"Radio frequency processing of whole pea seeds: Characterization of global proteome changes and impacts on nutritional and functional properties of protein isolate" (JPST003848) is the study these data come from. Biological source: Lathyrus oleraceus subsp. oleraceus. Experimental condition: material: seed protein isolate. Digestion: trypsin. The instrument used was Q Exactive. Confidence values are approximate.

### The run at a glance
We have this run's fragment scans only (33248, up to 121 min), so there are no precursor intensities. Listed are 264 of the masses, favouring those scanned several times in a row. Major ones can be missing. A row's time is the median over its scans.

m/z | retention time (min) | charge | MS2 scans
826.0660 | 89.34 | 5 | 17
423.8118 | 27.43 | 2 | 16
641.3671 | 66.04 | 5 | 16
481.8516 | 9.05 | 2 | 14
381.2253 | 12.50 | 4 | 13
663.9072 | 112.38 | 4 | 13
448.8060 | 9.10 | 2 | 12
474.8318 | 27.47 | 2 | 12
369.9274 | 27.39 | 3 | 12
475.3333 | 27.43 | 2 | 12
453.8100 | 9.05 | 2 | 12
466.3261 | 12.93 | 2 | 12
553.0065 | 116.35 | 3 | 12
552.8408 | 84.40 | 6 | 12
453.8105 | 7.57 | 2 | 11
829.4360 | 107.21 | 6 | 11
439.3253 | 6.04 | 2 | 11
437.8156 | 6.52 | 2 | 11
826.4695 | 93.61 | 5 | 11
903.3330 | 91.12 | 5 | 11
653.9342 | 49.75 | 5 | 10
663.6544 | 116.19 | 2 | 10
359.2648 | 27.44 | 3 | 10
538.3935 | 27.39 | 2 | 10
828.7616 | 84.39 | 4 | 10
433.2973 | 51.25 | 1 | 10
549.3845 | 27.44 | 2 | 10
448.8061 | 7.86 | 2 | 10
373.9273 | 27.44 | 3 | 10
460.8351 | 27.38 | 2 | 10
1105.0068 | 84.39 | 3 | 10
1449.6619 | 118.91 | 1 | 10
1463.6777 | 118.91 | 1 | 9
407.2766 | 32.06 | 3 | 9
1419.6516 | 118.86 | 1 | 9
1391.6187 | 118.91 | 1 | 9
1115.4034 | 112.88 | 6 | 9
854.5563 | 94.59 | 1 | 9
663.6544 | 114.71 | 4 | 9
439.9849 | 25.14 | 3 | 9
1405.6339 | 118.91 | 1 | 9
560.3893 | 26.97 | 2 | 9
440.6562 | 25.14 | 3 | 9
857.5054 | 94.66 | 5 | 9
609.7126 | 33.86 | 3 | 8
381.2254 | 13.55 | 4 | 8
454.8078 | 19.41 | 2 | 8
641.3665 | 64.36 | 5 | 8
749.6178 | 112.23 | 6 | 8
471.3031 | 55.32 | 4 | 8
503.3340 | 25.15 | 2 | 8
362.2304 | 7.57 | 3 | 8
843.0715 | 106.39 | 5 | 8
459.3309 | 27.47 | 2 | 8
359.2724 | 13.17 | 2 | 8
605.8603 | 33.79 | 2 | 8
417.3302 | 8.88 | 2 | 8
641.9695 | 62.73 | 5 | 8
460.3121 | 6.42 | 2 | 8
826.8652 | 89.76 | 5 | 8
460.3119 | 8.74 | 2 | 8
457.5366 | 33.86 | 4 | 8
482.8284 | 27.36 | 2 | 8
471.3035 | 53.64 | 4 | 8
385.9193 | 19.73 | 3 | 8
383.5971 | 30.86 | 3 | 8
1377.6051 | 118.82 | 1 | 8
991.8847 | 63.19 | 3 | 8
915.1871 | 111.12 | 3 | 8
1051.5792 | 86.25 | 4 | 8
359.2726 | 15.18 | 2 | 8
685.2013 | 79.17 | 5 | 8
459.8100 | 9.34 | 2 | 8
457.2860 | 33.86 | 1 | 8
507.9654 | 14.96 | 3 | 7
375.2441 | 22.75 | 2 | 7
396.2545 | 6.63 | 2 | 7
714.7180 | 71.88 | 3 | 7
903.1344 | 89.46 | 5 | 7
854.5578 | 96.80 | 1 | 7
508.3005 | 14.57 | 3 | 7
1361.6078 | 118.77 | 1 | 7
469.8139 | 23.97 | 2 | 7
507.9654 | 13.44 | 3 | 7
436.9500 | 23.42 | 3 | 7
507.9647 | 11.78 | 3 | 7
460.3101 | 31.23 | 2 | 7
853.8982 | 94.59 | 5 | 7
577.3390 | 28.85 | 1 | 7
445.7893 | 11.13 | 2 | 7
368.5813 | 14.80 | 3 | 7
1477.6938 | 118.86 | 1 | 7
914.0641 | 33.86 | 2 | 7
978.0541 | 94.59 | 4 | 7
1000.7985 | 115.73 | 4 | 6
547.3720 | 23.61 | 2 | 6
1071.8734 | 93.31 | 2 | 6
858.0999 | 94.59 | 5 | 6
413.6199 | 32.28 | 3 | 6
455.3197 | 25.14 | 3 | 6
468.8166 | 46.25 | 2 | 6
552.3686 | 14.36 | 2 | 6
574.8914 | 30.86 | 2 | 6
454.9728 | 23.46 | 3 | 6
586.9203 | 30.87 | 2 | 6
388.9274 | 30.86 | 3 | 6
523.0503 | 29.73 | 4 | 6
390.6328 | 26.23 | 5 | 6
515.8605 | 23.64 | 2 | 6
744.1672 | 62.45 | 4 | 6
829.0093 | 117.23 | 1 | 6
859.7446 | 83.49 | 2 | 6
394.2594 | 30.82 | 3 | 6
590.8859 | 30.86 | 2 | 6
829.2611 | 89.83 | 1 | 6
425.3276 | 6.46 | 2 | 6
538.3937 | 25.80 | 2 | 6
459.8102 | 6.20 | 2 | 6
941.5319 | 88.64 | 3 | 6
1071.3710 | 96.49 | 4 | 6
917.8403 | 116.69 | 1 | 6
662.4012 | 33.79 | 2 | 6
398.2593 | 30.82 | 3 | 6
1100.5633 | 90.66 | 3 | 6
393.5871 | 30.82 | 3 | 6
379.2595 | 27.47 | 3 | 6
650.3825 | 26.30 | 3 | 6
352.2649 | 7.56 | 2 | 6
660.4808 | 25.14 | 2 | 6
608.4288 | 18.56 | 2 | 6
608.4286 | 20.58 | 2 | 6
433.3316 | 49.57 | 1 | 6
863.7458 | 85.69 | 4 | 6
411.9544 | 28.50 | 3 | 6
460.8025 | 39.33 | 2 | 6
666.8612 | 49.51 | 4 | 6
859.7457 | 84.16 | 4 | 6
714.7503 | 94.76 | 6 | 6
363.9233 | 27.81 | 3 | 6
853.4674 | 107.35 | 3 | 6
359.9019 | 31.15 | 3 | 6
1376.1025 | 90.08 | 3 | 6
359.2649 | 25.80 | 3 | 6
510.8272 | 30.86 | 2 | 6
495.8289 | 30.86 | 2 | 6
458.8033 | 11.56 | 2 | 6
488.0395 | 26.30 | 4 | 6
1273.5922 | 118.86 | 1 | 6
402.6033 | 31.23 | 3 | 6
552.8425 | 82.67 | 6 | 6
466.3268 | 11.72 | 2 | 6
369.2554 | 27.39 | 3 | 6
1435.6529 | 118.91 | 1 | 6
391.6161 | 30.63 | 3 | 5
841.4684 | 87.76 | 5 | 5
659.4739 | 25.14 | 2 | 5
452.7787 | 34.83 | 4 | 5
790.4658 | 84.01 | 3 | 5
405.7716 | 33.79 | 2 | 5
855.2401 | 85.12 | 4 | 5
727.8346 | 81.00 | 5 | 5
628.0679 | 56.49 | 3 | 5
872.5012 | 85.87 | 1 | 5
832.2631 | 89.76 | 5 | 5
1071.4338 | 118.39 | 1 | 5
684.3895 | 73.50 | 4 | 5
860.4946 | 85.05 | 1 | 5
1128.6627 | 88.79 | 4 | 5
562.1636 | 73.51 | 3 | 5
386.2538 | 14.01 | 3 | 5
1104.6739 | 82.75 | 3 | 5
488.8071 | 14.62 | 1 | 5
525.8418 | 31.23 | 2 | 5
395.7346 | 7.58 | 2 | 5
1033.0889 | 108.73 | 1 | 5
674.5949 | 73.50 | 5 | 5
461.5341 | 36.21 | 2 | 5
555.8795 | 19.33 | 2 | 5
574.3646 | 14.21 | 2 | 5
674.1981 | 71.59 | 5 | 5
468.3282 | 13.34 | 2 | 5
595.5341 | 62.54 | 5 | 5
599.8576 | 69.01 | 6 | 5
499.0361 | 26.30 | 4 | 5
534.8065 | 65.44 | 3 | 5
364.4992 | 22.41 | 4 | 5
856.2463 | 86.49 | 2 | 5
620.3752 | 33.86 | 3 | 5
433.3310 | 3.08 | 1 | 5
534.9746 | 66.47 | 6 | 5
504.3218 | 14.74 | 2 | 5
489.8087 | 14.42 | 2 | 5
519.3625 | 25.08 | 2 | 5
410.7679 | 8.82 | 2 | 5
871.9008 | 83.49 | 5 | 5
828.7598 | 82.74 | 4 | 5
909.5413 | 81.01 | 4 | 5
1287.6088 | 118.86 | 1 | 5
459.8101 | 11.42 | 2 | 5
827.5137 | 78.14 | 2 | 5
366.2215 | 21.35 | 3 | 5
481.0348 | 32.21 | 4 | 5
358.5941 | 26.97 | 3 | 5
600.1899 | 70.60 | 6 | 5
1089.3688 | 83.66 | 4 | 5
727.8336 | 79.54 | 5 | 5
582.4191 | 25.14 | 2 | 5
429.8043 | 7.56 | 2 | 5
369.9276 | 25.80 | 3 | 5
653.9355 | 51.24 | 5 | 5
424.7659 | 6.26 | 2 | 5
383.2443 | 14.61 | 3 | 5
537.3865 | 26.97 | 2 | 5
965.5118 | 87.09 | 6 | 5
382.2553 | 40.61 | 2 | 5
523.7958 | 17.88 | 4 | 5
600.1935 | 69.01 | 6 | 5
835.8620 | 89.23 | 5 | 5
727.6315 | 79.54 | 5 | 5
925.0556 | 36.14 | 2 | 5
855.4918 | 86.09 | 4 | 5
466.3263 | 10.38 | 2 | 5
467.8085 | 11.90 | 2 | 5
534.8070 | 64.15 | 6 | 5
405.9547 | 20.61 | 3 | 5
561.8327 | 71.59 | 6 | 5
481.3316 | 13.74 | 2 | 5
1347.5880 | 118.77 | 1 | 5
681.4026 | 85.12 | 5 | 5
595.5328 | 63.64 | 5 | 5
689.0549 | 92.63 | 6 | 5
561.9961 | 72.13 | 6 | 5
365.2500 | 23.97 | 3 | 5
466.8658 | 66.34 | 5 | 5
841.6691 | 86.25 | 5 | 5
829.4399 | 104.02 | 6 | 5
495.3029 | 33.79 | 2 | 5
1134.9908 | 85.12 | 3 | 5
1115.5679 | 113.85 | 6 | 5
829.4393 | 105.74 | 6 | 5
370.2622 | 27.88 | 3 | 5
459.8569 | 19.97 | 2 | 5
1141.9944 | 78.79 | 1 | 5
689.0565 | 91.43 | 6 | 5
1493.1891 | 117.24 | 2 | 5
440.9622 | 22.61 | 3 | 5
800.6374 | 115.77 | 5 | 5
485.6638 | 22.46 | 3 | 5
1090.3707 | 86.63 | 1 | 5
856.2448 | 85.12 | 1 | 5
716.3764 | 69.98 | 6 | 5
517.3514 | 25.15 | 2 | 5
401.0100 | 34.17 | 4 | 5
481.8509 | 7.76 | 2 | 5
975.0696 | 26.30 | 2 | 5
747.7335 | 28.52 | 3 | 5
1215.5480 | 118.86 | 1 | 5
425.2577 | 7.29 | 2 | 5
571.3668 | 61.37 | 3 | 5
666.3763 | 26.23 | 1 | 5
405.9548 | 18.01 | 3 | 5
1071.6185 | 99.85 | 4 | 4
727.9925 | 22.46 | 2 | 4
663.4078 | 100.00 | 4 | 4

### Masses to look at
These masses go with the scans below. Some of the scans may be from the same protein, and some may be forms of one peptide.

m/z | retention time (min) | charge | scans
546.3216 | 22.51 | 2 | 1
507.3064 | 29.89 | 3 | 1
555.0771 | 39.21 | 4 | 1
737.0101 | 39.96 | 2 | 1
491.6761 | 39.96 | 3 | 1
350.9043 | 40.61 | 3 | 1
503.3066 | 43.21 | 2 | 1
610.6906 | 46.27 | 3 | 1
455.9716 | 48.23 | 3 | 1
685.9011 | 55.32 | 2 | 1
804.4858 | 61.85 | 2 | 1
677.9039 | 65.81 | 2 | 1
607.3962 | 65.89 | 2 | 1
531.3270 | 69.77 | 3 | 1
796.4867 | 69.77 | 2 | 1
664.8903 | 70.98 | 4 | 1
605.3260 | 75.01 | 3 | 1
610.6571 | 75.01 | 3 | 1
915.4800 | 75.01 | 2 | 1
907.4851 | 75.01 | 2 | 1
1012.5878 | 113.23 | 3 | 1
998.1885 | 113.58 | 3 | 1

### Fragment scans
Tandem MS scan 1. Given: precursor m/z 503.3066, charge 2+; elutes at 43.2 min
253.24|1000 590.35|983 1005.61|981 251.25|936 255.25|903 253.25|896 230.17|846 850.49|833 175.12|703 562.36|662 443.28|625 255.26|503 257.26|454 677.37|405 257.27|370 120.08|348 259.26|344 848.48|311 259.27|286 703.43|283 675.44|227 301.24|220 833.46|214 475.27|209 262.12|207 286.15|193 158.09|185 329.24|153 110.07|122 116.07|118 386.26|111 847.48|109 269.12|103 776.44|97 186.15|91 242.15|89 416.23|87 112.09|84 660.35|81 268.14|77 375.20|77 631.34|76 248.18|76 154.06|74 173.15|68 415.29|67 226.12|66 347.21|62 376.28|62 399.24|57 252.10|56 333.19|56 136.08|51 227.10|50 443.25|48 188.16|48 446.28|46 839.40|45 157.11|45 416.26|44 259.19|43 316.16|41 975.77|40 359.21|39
Suggested sequence: (tmt)-VGGFLQR (0.99)
Matched peaks: 175.12 y1 | 416.26 y3 | 677.37 y6 | 329.24 b1 | 386.26 b2 | 443.28 b3 | 590.35 b4 | 703.43 b5 | 157.11 y1-H2O | 158.09 y1-NH3 | 286.15 y2-NH3 | 399.24 y3-NH3 | 660.35 y6-NH3 | 301.24 a1 | 415.29 a3 | 562.36 a4 | 675.44 a5 | 1005.61 precursor | 262.12 int(GGF) | 375.20 int(GGFL) | 112.09 imm R-NH3 | 120.08 imm F | 230.17 cleaved tag

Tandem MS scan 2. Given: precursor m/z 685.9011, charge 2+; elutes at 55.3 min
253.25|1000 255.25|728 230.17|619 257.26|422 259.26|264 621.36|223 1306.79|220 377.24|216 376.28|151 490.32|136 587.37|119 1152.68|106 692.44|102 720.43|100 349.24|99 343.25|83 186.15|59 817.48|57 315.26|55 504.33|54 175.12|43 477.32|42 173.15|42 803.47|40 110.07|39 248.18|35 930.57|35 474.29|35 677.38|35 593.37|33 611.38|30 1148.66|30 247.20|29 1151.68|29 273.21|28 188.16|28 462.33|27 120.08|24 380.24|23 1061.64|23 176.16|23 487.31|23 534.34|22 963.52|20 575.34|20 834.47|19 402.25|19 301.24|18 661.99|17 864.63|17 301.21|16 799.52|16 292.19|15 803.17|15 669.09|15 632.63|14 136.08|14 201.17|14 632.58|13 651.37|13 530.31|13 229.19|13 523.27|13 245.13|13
Suggested sequence: (tmt)-FLMVM(ox)QK(tmt) (0.99)
Matched peaks: 376.28 y1 | 504.33 y2 | 651.37 y3 | 377.24 b1 | 490.32 b2 | 621.36 b3 | 720.43 b4 | 487.31 y2-NH3 | 587.37 y3-CH4SO | 817.48 y5-CH4SO | 930.57 y6-CH4SO | 803.47 b5-CH4SO | 349.24 a1 | 462.33 a2 | 593.37 a3 | 692.44 a4 | 677.38 precursor-NH3(2+) | 120.08 imm F | 230.17 cleaved tag

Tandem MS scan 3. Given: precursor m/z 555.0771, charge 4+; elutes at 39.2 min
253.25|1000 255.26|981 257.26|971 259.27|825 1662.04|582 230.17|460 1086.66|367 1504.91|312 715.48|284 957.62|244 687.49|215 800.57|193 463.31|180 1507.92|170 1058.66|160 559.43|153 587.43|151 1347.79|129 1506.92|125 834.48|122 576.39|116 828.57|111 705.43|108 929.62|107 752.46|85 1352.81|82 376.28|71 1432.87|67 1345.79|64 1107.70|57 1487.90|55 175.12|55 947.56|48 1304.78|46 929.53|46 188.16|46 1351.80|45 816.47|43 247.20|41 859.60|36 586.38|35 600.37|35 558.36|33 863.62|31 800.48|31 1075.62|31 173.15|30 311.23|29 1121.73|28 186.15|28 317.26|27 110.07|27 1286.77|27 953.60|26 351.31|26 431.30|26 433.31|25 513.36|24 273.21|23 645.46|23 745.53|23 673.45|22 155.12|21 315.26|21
Suggested sequence: unassigned

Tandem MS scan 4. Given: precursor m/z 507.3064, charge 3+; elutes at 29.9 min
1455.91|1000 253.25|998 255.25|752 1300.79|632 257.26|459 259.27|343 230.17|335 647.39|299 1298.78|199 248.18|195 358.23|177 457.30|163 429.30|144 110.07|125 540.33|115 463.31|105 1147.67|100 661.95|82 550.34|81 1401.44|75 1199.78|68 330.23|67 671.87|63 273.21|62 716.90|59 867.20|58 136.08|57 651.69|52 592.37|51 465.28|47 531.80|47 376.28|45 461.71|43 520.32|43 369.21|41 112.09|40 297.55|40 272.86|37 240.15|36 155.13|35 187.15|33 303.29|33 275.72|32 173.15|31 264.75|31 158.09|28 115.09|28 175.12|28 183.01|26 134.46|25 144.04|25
Suggested sequence: (tmt)-QVM(ox)IRPSSK(tmt) (0.90)
Matched peaks: 376.28 y1 | 463.31 y2 | 550.34 y3 | 647.39 y4 | 358.23 b1 | 457.30 b2 | 540.33 b3-CH4SO | 330.23 a1 | 429.30 a2 | 112.09 imm R-NH3 | 230.17 cleaved tag

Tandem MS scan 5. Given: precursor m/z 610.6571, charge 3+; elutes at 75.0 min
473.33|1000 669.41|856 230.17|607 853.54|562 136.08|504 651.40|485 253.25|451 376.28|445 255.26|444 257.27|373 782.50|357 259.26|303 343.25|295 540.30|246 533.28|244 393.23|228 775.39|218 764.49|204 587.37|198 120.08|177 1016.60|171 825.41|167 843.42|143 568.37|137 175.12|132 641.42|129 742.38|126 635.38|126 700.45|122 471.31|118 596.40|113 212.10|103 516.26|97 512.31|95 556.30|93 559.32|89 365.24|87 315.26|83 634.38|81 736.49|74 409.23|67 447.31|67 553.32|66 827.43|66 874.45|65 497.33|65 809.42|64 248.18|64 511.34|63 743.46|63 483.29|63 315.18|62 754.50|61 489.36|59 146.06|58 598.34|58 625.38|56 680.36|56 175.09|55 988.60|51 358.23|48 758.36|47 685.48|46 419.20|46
Suggested sequence: (tmt)-YFW(ox)TLVNQPNFR (0.75)
Matched peaks: 175.12 y1 | 533.28 y4 | 775.39 y6 | 393.23 b1 | 540.30 b2 | 742.38 b3 | 843.42 b4 | 419.20 y3-NH3 | 516.26 y4-NH3 | 758.36 y6-NH3 | 825.41 b4-H2O | 365.24 a1 | 512.31 a2 | 120.08 imm F | 136.08 imm Y | 230.17 cleaved tag

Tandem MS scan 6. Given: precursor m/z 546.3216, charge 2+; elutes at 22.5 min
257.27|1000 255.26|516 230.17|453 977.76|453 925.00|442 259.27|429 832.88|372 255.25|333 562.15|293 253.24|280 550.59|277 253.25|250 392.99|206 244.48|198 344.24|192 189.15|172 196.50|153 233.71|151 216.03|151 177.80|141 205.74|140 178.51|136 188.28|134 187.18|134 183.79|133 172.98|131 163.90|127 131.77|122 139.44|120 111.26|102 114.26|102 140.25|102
Suggested sequence: no reliable match

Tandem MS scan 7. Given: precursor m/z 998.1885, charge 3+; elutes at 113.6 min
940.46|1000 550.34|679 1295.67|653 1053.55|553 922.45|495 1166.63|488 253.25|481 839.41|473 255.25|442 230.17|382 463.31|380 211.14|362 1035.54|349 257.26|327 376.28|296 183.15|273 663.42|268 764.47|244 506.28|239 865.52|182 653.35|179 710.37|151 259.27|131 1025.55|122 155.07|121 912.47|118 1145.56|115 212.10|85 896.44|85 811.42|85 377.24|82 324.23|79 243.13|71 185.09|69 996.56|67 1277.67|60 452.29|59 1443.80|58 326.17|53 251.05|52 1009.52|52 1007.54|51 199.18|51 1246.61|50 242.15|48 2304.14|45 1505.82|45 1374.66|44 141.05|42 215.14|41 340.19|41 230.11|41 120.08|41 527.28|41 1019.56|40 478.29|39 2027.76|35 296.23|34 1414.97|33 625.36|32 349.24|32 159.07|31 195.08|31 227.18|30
Suggested sequence: [+229.1629]-FEFGETILEPLIQTC[+45.9877]MTTLSSK[+229.1629] (0.90)
Matched peaks: 376.28 y1 | 463.31 y2 | 550.34 y3 | 663.42 y4 | 764.47 y5 | 865.52 y6 | 996.56 y7 | 1145.56 y8 | 1246.61 y9 | 1374.66 y10 | 377.24 b1 | 506.28 b2 | 653.35 b3 | 710.37 b4 | 839.41 b5 | 940.46 b6 | 1053.55 b7 | 1166.63 b8 | 1295.67 b9 | 1505.82 b11 | 922.45 b6-H2O | 1035.54 b7-H2O | 1277.67 b9-H2O | 349.24 a1 | 478.29 a2 | 625.36 a3 | 811.42 a5 | 912.47 a6 | 1025.55 a7 | 183.15 int(PL-CO) | 199.18 int(IL-CO) | 211.14 int(PL) | 212.10 int(QT-H2O) | 215.14 int(TI) | 227.18 int(IL) | 230.11 int(QT) | 242.15 int(IQ) | 243.13 int(LE) | 251.05 int(TC[+45.9877]) | 324.23 int(PLI) | 340.19 int(LEP) | 452.29 int(PLIQ) | 120.08 imm F | 230.17 cleaved tag

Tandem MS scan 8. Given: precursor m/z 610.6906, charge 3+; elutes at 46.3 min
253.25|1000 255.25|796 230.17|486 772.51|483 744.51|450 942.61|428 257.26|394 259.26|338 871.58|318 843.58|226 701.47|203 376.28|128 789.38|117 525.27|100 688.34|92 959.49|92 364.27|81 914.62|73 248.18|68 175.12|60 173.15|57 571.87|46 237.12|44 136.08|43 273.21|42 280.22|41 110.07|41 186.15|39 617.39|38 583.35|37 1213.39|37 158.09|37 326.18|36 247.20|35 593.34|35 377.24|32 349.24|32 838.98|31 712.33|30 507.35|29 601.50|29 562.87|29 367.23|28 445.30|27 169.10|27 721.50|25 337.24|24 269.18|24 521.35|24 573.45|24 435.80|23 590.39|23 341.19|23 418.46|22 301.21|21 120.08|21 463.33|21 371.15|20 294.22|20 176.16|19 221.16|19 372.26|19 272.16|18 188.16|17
Suggested sequence: [+229.1629]-K[+229.1629]NAVAVTYC[+45.9877]K[+229.1629] (0.90)
Matched peaks: 376.28 y1 | 525.27 y2 | 688.34 y3 | 789.38 y4 | 959.49 y6 | 294.22 b1(2+) | 701.47 b2 | 772.51 b3 | 871.58 b4 | 942.61 b5 | 521.35 b6(2+) | 571.87 b7(2+) | 562.87 b7-H2O(2+) | 744.51 a3 | 843.58 a4 | 914.62 a5 | 272.16 int(AVT) | 136.08 imm Y | 230.17 cleaved tag

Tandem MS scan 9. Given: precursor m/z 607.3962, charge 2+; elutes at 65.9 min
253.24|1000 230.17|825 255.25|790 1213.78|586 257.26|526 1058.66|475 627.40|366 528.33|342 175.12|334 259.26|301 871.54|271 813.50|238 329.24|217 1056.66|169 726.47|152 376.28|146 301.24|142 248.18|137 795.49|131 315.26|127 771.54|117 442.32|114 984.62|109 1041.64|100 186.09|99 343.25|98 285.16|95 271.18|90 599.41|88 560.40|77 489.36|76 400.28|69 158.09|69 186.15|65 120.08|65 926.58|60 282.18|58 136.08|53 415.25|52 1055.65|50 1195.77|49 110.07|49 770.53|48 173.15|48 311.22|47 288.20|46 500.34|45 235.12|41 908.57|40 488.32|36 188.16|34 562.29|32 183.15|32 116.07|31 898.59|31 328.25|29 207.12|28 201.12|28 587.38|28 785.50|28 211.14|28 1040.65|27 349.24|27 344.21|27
Suggested sequence: (tmt)-IGQVVSLLR (0.99)
Matched peaks: 175.12 y1 | 288.20 y2 | 488.32 y4 | 587.38 y5 | 871.54 y8 | 343.25 b1 | 400.28 b2 | 528.33 b3 | 627.40 b4 | 726.47 b5 | 813.50 b6 | 926.58 b7 | 158.09 y1-NH3 | 271.18 y2-NH3 | 795.49 b6-H2O | 908.57 b7-H2O | 315.26 a1 | 500.34 a3 | 599.41 a4 | 785.50 a6 | 898.59 a7 | 1213.78 precursor | 285.16 int(GQV) | 230.17 cleaved tag

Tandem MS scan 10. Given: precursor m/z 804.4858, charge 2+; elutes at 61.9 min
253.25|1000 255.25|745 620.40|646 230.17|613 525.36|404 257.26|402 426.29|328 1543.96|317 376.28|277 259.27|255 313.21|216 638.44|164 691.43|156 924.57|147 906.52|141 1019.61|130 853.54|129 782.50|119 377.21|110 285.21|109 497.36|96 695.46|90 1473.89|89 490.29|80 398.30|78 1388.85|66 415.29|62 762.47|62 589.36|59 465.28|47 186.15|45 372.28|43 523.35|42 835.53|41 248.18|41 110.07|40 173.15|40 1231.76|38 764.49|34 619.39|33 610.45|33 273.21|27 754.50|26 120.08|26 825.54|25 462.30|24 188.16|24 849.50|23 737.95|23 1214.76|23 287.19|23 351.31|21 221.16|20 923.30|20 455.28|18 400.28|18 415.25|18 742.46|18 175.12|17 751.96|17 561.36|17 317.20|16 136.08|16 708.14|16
Suggested sequence: (tmt)-M(ox)LVIGSAAPFK(tmt) (0.99)
Matched peaks: 376.28 y1 | 523.35 y2 | 620.40 y3 | 691.43 y4 | 762.47 y5 | 849.50 y6 | 906.52 y7 | 1019.61 y8 | 1231.76 y10 | 377.21 b1 | 490.29 b2 | 589.36 b3 | 426.29 b2-CH4SO | 525.36 b3-CH4SO | 638.44 b4-CH4SO | 695.46 b5-CH4SO | 782.50 b6-CH4SO | 853.54 b7-CH4SO | 924.57 b8-CH4SO | 462.30 a2 | 561.36 a3 | 120.08 imm F | 230.17 cleaved tag

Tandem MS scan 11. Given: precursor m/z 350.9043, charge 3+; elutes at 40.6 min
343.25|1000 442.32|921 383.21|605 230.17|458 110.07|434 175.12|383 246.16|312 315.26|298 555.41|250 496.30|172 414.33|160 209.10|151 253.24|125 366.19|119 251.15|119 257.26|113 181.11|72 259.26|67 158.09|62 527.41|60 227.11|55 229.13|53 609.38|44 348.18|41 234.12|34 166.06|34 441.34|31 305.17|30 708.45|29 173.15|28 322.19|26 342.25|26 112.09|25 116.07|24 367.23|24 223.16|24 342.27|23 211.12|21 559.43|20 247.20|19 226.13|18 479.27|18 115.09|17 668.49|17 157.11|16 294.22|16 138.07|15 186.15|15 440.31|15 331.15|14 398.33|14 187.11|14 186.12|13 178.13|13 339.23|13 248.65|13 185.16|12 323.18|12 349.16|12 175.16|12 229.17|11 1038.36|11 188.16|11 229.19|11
Suggested sequence: (tmt)-LVLLHAR (0.99)
Matched peaks: 175.12 y1 | 246.16 y2 | 383.21 y3 | 496.30 y4 | 248.65 y4(2+) | 609.38 y5 | 708.45 y6 | 343.25 b1 | 442.32 b2 | 555.41 b3 | 668.49 b4 | 157.11 y1-H2O | 158.09 y1-NH3 | 229.13 y2-NH3 | 366.19 y3-NH3 | 479.27 y4-NH3 | 315.26 a1 | 414.33 a2 | 527.41 a3 | 181.11 int(HA-CO) | 209.10 int(HA) | 223.16 int(LH-CO) | 251.15 int(LH) | 322.19 int(LHA) | 110.07 imm H | 112.09 imm R-NH3 | 230.17 cleaved tag

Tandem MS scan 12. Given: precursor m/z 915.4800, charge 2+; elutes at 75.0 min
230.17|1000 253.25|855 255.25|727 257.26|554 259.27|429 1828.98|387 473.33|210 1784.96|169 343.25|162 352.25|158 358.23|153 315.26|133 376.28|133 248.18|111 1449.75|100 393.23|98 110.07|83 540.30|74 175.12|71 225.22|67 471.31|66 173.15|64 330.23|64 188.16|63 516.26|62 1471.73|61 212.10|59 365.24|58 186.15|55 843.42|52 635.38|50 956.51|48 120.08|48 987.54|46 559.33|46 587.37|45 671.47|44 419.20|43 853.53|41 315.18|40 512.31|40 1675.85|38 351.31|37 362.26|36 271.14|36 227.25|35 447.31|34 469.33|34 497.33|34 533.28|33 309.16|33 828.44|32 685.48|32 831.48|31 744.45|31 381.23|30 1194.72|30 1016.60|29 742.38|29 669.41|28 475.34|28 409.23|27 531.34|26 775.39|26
Suggested sequence: (tmt)-YFW(ox)TLVNQPNFR (0.40)
Matched peaks: 175.12 y1 | 533.28 y4 | 775.39 y6 | 987.54 y8 | 393.23 b1 | 540.30 b2 | 742.38 b3 | 843.42 b4 | 956.51 b5 | 419.20 y3-NH3 | 516.26 y4-NH3 | 365.24 a1 | 512.31 a2 | 120.08 imm F | 230.17 cleaved tag

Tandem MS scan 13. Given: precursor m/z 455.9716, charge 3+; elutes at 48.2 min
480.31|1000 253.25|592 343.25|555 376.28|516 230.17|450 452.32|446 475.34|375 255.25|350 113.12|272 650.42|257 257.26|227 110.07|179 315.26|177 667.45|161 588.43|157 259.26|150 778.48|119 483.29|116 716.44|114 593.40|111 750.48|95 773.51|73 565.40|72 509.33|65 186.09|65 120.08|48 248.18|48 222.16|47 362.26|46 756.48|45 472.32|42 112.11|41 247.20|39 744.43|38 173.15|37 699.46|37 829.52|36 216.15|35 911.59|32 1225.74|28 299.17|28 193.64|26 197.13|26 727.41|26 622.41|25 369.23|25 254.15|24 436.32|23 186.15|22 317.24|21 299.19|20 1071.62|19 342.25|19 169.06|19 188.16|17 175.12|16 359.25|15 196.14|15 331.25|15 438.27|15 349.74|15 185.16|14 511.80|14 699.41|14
Suggested sequence: (tmt)-LHIGQLVK(tmt) (0.99)
Matched peaks: 376.28 y1 | 475.34 y2 | 588.43 y3 | 773.51 y5 | 343.25 b1 | 480.31 b2 | 593.40 b3 | 650.42 b4 | 778.48 b5 | 359.25 y1-NH3 | 699.46 y4-NH3 | 756.48 y5-NH3 | 315.26 a1 | 452.32 a2 | 565.40 a3 | 750.48 a5 | 186.09 int(GQ) | 299.17 int(IGQ) | 110.07 imm H | 230.17 cleaved tag

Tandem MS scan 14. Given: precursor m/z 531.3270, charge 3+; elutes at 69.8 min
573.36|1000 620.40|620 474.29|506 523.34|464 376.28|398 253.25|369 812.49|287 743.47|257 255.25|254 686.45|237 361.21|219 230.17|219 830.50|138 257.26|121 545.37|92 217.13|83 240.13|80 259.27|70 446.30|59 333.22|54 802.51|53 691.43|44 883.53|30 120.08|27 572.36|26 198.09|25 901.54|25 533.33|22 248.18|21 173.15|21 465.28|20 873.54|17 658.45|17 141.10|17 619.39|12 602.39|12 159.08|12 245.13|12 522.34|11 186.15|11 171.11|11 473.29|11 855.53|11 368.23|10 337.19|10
Against scan 10, this peptide measures about 16.00 Da lighter. Shared peaks include that scan's y1, y2, y3 and y4. Moved by the same mass: that scan's b1 to 361.21, b2 to 474.29, b3 to 573.36.
Suggested sequence: (tmt)-MLVIGSAAPFK(tmt) (0.99)
Matched peaks: 376.28 y1 | 523.34 y2 | 620.40 y3 | 691.43 y4 | 361.21 b1 | 474.29 b2 | 573.36 b3 | 686.45 b4 | 743.47 b5 | 830.50 b6 | 901.54 b7 | 602.39 y3-H2O | 812.49 b6-H2O | 883.53 b7-H2O | 333.22 a1 | 446.30 a2 | 545.37 a3 | 658.45 a4 | 802.51 a6 | 873.54 a7 | 159.08 int(SA) | 171.11 int(IG) | 217.13 int(PF-CO) | 240.13 int(AAP) | 245.13 int(PF) | 120.08 imm F | 230.17 cleaved tag

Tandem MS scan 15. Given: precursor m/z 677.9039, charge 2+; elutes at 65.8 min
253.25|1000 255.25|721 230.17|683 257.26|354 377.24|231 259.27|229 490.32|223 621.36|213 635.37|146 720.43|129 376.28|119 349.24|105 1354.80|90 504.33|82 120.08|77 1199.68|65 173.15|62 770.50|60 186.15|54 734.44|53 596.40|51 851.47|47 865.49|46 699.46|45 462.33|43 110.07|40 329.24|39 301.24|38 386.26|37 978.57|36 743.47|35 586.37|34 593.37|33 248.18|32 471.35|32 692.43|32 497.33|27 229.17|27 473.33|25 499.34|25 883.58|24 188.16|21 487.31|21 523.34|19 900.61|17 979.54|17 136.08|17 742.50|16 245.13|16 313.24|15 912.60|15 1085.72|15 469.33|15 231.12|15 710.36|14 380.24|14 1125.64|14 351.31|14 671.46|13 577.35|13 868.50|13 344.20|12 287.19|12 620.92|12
Compared with scan 2, this peptide measures about 15.99 Da lighter. The peaks in common include scan 2's b1, b2, b3, b4, y1 and y2. Moved by the same mass: that scan's y3 to 635.37.
Suggested sequence: (tmt)-FLMVMQK(tmt) (0.99)
Matched peaks: 376.28 y1 | 504.33 y2 | 635.37 y3 | 734.44 y4 | 865.49 y5 | 978.57 y6 | 377.24 b1 | 490.32 b2 | 621.36 b3 | 720.43 b4 | 851.47 b5 | 979.54 b6 | 487.31 y2-NH3 | 349.24 a1 | 462.33 a2 | 593.37 a3 | 692.43 a4 | 1354.80 precursor | 344.20 int(LMV) | 120.08 imm F | 230.17 cleaved tag
Likely interfering peptide: (tmt)-VGLSLALK(tmt)P (2+, m/z 678.46): 386.26 b2 | 473.33 y2 | 499.34 b3 | 586.37 b4 | 699.46 b5 | 770.50 b6 | 883.58 b7

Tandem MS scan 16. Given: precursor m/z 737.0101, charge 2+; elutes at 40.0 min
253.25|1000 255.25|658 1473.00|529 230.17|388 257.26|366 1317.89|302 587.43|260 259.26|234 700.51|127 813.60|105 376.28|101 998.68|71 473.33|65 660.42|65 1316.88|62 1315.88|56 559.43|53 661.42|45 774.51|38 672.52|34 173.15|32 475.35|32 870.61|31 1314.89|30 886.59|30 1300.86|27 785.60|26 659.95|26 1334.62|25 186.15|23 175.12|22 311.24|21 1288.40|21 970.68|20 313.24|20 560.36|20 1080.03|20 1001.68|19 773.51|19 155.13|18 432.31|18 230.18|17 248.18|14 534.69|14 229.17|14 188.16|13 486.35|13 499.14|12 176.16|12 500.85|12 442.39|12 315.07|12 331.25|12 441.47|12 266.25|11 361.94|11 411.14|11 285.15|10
Suggested sequence: (tmt)-K(tmt)IIGQVK(tmt) (0.99)
Matched peaks: 376.28 y1 | 475.35 y2 | 660.42 y4 | 773.51 y5 | 886.59 y6 | 587.43 b1 | 700.51 b2 | 813.60 b3 | 870.61 b4 | 998.68 b5 | 559.43 a1 | 672.52 a2 | 785.60 a3 | 970.68 a5 | 230.17 cleaved tag

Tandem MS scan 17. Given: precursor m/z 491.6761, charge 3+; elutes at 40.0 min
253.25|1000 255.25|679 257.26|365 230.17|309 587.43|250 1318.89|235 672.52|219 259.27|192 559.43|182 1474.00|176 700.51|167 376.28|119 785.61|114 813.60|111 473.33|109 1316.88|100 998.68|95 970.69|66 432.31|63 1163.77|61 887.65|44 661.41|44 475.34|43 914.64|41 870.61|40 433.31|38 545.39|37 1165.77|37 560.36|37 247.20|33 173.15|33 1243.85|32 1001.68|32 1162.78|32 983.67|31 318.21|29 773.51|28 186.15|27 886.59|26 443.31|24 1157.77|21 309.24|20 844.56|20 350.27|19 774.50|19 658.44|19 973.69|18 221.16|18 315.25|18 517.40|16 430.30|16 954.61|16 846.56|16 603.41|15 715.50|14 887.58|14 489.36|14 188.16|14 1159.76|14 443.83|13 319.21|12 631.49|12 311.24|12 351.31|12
Same neutral mass as scan 16, at another charge and at about the same time. The peaks in common include scan 16's b2, b3, b4, b5, y1, y2, y5 and y6.
Suggested sequence: (tmt)-K(tmt)IIGQVK(tmt) (0.98)
Matched peaks: 376.28 y1 | 475.34 y2 | 603.41 y3 | 773.51 y5 | 886.59 y6 | 587.43 b1 | 700.51 b2 | 813.60 b3 | 870.61 b4 | 998.68 b5 | 559.43 a1 | 672.52 a2 | 785.61 a3 | 970.69 a5 | 230.17 cleaved tag

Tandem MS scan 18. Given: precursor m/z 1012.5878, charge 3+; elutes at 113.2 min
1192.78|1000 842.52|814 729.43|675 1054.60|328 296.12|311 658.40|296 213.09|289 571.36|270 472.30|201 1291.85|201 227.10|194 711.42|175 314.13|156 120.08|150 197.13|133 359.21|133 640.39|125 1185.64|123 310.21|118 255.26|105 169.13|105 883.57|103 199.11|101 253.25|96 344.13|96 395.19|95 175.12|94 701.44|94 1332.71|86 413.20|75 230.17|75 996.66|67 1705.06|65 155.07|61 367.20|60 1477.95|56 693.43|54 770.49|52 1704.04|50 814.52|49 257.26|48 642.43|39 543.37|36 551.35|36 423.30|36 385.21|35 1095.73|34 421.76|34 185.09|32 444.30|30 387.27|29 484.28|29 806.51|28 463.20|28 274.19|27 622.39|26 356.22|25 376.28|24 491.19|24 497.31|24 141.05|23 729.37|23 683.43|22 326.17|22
Suggested sequence: (tmt)-ELVSALPDMFPESVVPVLLQAALLVR (0.99)
Matched peaks: 175.12 y1 | 274.19 y2 | 387.27 y3 | 642.43 y6 | 770.49 y7 | 883.57 y8 | 996.66 y9 | 1095.73 y10 | 1192.78 y11 | 1291.85 y12 | 1477.95 y14 | 1704.04 y16 | 359.21 b1 | 472.30 b2 | 571.36 b3 | 658.40 b4 | 729.43 b5 | 842.52 b6 | 1054.60 b8 | 1185.64 b9 | 1332.71 b10 | 640.39 b4-H2O | 711.42 b5-H2O | 444.30 a2 | 543.37 a3 | 701.44 a5 | 814.52 a6 | 169.13 int(VP-CO) | 185.09 int(PD-CO) | 197.13 int(VP) | 199.11 int(PE-CO) | 213.09 int(PD) | 227.10 int(PE) | 296.12 int(PES-H2O) | 310.21 int(PVL) | 314.13 int(PES) | 326.17 int(LPD) | 344.13 int(PDM) | 413.20 int(PESV) | 423.30 int(PVLL) | 491.19 int(PDMF) | 551.35 int(PVLLQ) | 622.39 int(PVLLQA) | 120.08 imm F | 230.17 cleaved tag

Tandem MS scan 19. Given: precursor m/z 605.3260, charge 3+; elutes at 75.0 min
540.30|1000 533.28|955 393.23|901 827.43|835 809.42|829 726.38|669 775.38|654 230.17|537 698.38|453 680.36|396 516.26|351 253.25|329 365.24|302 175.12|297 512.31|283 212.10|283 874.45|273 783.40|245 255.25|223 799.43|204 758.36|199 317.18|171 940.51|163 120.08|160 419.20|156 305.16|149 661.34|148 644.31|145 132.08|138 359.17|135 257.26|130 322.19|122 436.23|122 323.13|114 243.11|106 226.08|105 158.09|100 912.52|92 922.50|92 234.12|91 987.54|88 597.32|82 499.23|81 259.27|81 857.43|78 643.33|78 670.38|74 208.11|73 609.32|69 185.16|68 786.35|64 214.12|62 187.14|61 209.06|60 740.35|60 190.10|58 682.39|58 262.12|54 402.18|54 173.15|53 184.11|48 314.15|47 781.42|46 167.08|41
Suggested sequence: (tmt)-YFWTLVNQPNFR (0.99)
Matched peaks: 175.12 y1 | 322.19 y2 | 436.23 y3 | 533.28 y4 | 661.34 y5 | 775.38 y6 | 874.45 y7 | 987.54 y8 | 393.23 b1 | 540.30 b2 | 726.38 b3 | 827.43 b4 | 940.51 b5 | 158.09 y1-NH3 | 305.16 y2-NH3 | 419.20 y3-NH3 | 516.26 y4-NH3 | 644.31 y5-NH3 | 758.36 y6-NH3 | 857.43 y7-NH3 | 809.42 b4-H2O | 922.50 b5-H2O | 365.24 a1 | 512.31 a2 | 698.38 a3 | 799.43 a4 | 912.52 a5 | 184.11 int(PN-CO) | 212.10 int(PN) | 214.12 int(VN) | 234.12 int(NF-CO) | 243.11 int(NQ) | 262.12 int(NF) | 359.17 int(PNF) | 120.08 imm F | 230.17 cleaved tag

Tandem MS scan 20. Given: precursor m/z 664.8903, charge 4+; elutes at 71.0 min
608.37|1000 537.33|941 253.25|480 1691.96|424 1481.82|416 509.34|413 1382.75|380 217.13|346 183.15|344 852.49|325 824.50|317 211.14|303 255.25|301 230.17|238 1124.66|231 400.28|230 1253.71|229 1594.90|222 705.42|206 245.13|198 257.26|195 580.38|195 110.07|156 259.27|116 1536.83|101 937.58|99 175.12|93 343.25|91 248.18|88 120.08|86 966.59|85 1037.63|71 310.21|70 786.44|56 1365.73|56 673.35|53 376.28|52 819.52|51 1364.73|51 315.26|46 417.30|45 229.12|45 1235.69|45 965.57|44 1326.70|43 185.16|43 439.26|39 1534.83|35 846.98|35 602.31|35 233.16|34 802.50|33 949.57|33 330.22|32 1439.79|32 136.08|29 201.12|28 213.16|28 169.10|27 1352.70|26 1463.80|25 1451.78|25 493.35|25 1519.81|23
Suggested sequence: (tmt)-LGHAPFIPLVEESAFSSLK(tmt)R (0.99)
Matched peaks: 175.12 y1 | 819.52 y5 | 966.59 y6 | 1037.63 y7 | 1124.66 y8 | 1253.71 y9 | 1382.75 y10 | 1481.82 y11 | 1594.90 y12 | 1691.96 y13 | 343.25 b1 | 400.28 b2 | 537.33 b3 | 608.37 b4 | 705.42 b5 | 852.49 b6 | 965.57 b7 | 802.50 y5-NH3 | 949.57 y6-NH3 | 1235.69 y9-H2O | 1364.73 y10-H2O | 1365.73 y10-NH3 | 1463.80 y11-H2O | 315.26 a1 | 509.34 a3 | 580.38 a4 | 824.50 a6 | 937.58 a7 | 169.10 int(AP) | 183.15 int(IP-CO) | 185.16 int(LV-CO) | 201.12 int(SL) | 211.14 int(IP) | 213.16 int(LV) | 217.13 int(PF-CO) | 229.12 int(VE) | 245.13 int(PF) | 310.21 int(PLV) | 439.26 int(PLVE) | 110.07 imm H | 120.08 imm F | 230.17 cleaved tag

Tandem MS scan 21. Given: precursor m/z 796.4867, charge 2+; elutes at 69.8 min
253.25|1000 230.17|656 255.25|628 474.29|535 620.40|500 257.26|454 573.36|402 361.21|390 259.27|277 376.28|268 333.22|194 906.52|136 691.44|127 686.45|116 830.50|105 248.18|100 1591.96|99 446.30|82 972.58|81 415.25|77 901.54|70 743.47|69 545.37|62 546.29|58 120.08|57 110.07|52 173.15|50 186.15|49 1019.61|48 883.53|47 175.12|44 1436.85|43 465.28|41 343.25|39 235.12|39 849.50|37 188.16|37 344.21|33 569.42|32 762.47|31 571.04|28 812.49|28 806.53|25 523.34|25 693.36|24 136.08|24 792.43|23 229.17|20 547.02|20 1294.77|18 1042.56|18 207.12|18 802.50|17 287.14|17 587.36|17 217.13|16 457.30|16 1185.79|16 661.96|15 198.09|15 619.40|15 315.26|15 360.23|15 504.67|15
The same neutral mass as scan 14, in a different charge state and at about the same time. Shared peaks include scan 14's b4, b5, b6, b7, y1, y2, y3 and y4.
Suggested sequence: (tmt)-MLVIGSAAPFK(tmt) (0.99)
Matched peaks: 376.28 y1 | 523.34 y2 | 620.40 y3 | 691.44 y4 | 762.47 y5 | 849.50 y6 | 906.52 y7 | 1019.61 y8 | 361.21 b1 | 474.29 b2 | 573.36 b3 | 686.45 b4 | 743.47 b5 | 830.50 b6 | 901.54 b7 | 972.58 b8 | 812.49 b6-H2O | 883.53 b7-H2O | 333.22 a1 | 446.30 a2 | 545.37 a3 | 802.50 a6 | 1591.96 precursor | 287.14 int(GSAA) | 120.08 imm F | 230.17 cleaved tag

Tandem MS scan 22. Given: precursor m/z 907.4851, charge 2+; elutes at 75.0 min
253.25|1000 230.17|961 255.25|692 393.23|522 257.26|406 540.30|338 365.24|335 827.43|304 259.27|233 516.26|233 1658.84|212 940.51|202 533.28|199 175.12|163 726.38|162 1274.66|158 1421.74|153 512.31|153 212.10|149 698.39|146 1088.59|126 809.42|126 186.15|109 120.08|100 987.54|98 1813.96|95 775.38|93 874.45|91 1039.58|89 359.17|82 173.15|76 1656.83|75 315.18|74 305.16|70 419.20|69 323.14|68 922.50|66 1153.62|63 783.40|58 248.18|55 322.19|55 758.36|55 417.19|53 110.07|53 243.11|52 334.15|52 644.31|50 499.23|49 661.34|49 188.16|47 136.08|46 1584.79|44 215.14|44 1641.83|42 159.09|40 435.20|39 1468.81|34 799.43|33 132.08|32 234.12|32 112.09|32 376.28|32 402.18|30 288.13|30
The same neutral mass as scan 19, in a different charge state and at about the same time. Shared peaks include that scan's b5, y1, y2, y4, y5, y6, y7 and y8.
Suggested sequence: (tmt)-YFWTLVNQPNFR (0.99)
Matched peaks: 175.12 y1 | 322.19 y2 | 533.28 y4 | 661.34 y5 | 775.38 y6 | 874.45 y7 | 987.54 y8 | 1088.59 y9 | 1274.66 y10 | 1421.74 y11 | 393.23 b1 | 540.30 b2 | 726.38 b3 | 827.43 b4 | 940.51 b5 | 1039.58 b6 | 1153.62 b7 | 305.16 y2-NH3 | 419.20 y3-NH3 | 516.26 y4-NH3 | 644.31 y5-NH3 | 758.36 y6-NH3 | 809.42 b4-H2O | 922.50 b5-H2O | 365.24 a1 | 512.31 a2 | 698.39 a3 | 799.43 a4 | 1813.96 precursor | 212.10 int(PN) | 215.14 int(TL) | 243.11 int(NQ) | 288.13 int(WT) | 334.15 int(FW) | 359.17 int(PNF) | 417.19 int(FWT-H2O) | 435.20 int(FWT) | 112.09 imm R-NH3 | 120.08 imm F | 136.08 imm Y | 159.09 imm W | 230.17 cleaved tag

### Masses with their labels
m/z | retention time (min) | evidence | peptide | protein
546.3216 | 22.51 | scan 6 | unlabelled | -
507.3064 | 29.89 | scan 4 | (tmt)-QVM(ox)IRPSSK(tmt) | 40S ribosomal protein S15a-1 (A0A9D4WHI9)
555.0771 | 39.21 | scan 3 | unlabelled | -
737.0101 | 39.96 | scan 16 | (tmt)-K(tmt)IIGQVK(tmt) | Elongation factor 1-gamma (A0A9D5BRZ7)
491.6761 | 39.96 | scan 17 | (tmt)-K(tmt)IIGQVK(tmt) | Elongation factor 1-gamma (A0A9D5BRZ7)
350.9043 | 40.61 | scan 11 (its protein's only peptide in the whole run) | (tmt)-LVLLHAR | UspA domain-containing protein (A0A9D4WBX2) (rests on one peptide)
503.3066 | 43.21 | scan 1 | (tmt)-VGGFLQR | Elongation factor 1-gamma (A0A9D5BRZ7)
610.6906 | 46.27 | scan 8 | [+229.1629]-K[+229.1629]NAVAVTYC[+45.9877]K[+229.1629] | 40S ribosomal protein S16 (A0A9D4YMT2)
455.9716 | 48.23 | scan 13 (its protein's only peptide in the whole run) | (tmt)-LHIGQLVK(tmt) | a variant or close relative of Syntaxin-22 (A0A9D5ARZ2) (rests on one peptide)
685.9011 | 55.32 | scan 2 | (tmt)-FLMVM(ox)QK(tmt) | 40S ribosomal protein S15a-1 (A0A9D4WHI9)
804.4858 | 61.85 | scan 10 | (tmt)-M(ox)LVIGSAAPFK(tmt) | Elongation factor 1-gamma (A0A9D5BRZ7)
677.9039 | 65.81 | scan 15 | (tmt)-FLMVMQK(tmt) | 40S ribosomal protein S15a-1 (A0A9D4WHI9)
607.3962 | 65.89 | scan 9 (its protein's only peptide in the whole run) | (tmt)-IGQVVSLLR | 2-hydroxyacyl-CoA lyase (A0A9D5BAV7) (rests on one peptide)
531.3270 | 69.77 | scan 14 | (tmt)-MLVIGSAAPFK(tmt) | Elongation factor 1-gamma (A0A9D5BRZ7)
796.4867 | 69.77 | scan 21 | (tmt)-MLVIGSAAPFK(tmt) | Elongation factor 1-gamma (A0A9D5BRZ7)
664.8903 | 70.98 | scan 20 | (tmt)-LGHAPFIPLVEESAFSSLK(tmt)R | Elongation factor 1-gamma (A0A9D5BRZ7)
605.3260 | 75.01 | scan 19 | (tmt)-YFWTLVNQPNFR | Elongation factor 1-gamma (A0A9D5BRZ7)
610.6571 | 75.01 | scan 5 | (tmt)-YFW(ox)TLVNQPNFR (uncertain) | Elongation factor 1-gamma (A0A9D5BRZ7), if the peptide is right
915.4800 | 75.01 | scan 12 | (tmt)-YFW(ox)TLVNQPNFR (only a guess) | Elongation factor 1-gamma (A0A9D5BRZ7), if the peptide is right
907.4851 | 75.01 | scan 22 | (tmt)-YFWTLVNQPNFR | Elongation factor 1-gamma (A0A9D5BRZ7)
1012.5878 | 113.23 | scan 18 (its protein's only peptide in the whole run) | (tmt)-ELVSALPDMFPESVVPVLLQAALLVR | Signal recognition particle subunit SRP72 (A0A9D4VM97) (rests on one peptide)
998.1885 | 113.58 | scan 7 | [+229.1629]-FEFGETILEPLIQTC[+45.9877]MTTLSSK[+229.1629] | T-complex protein 1 subunit epsilon (A0A9D4WQZ2)

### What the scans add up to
- Scans 1, 10, 14, 16, 17, 19, 20, 21 and 22: 5 peptides of Elongation factor 1-gamma (KIW84_015908, A0A9D5BRZ7). These scans cover residues 116-135, 188-206, 324-330 and 342-352 of its 416 residues. Scans 5 and 12 may belong here too.
- Scans 2, 4 and 15: 2 peptides of 40S ribosomal protein S15a-1 (KIW84_065681, A0A9D4WHI9). These scans cover residues 24-32 and 37-43 of its 130 residues.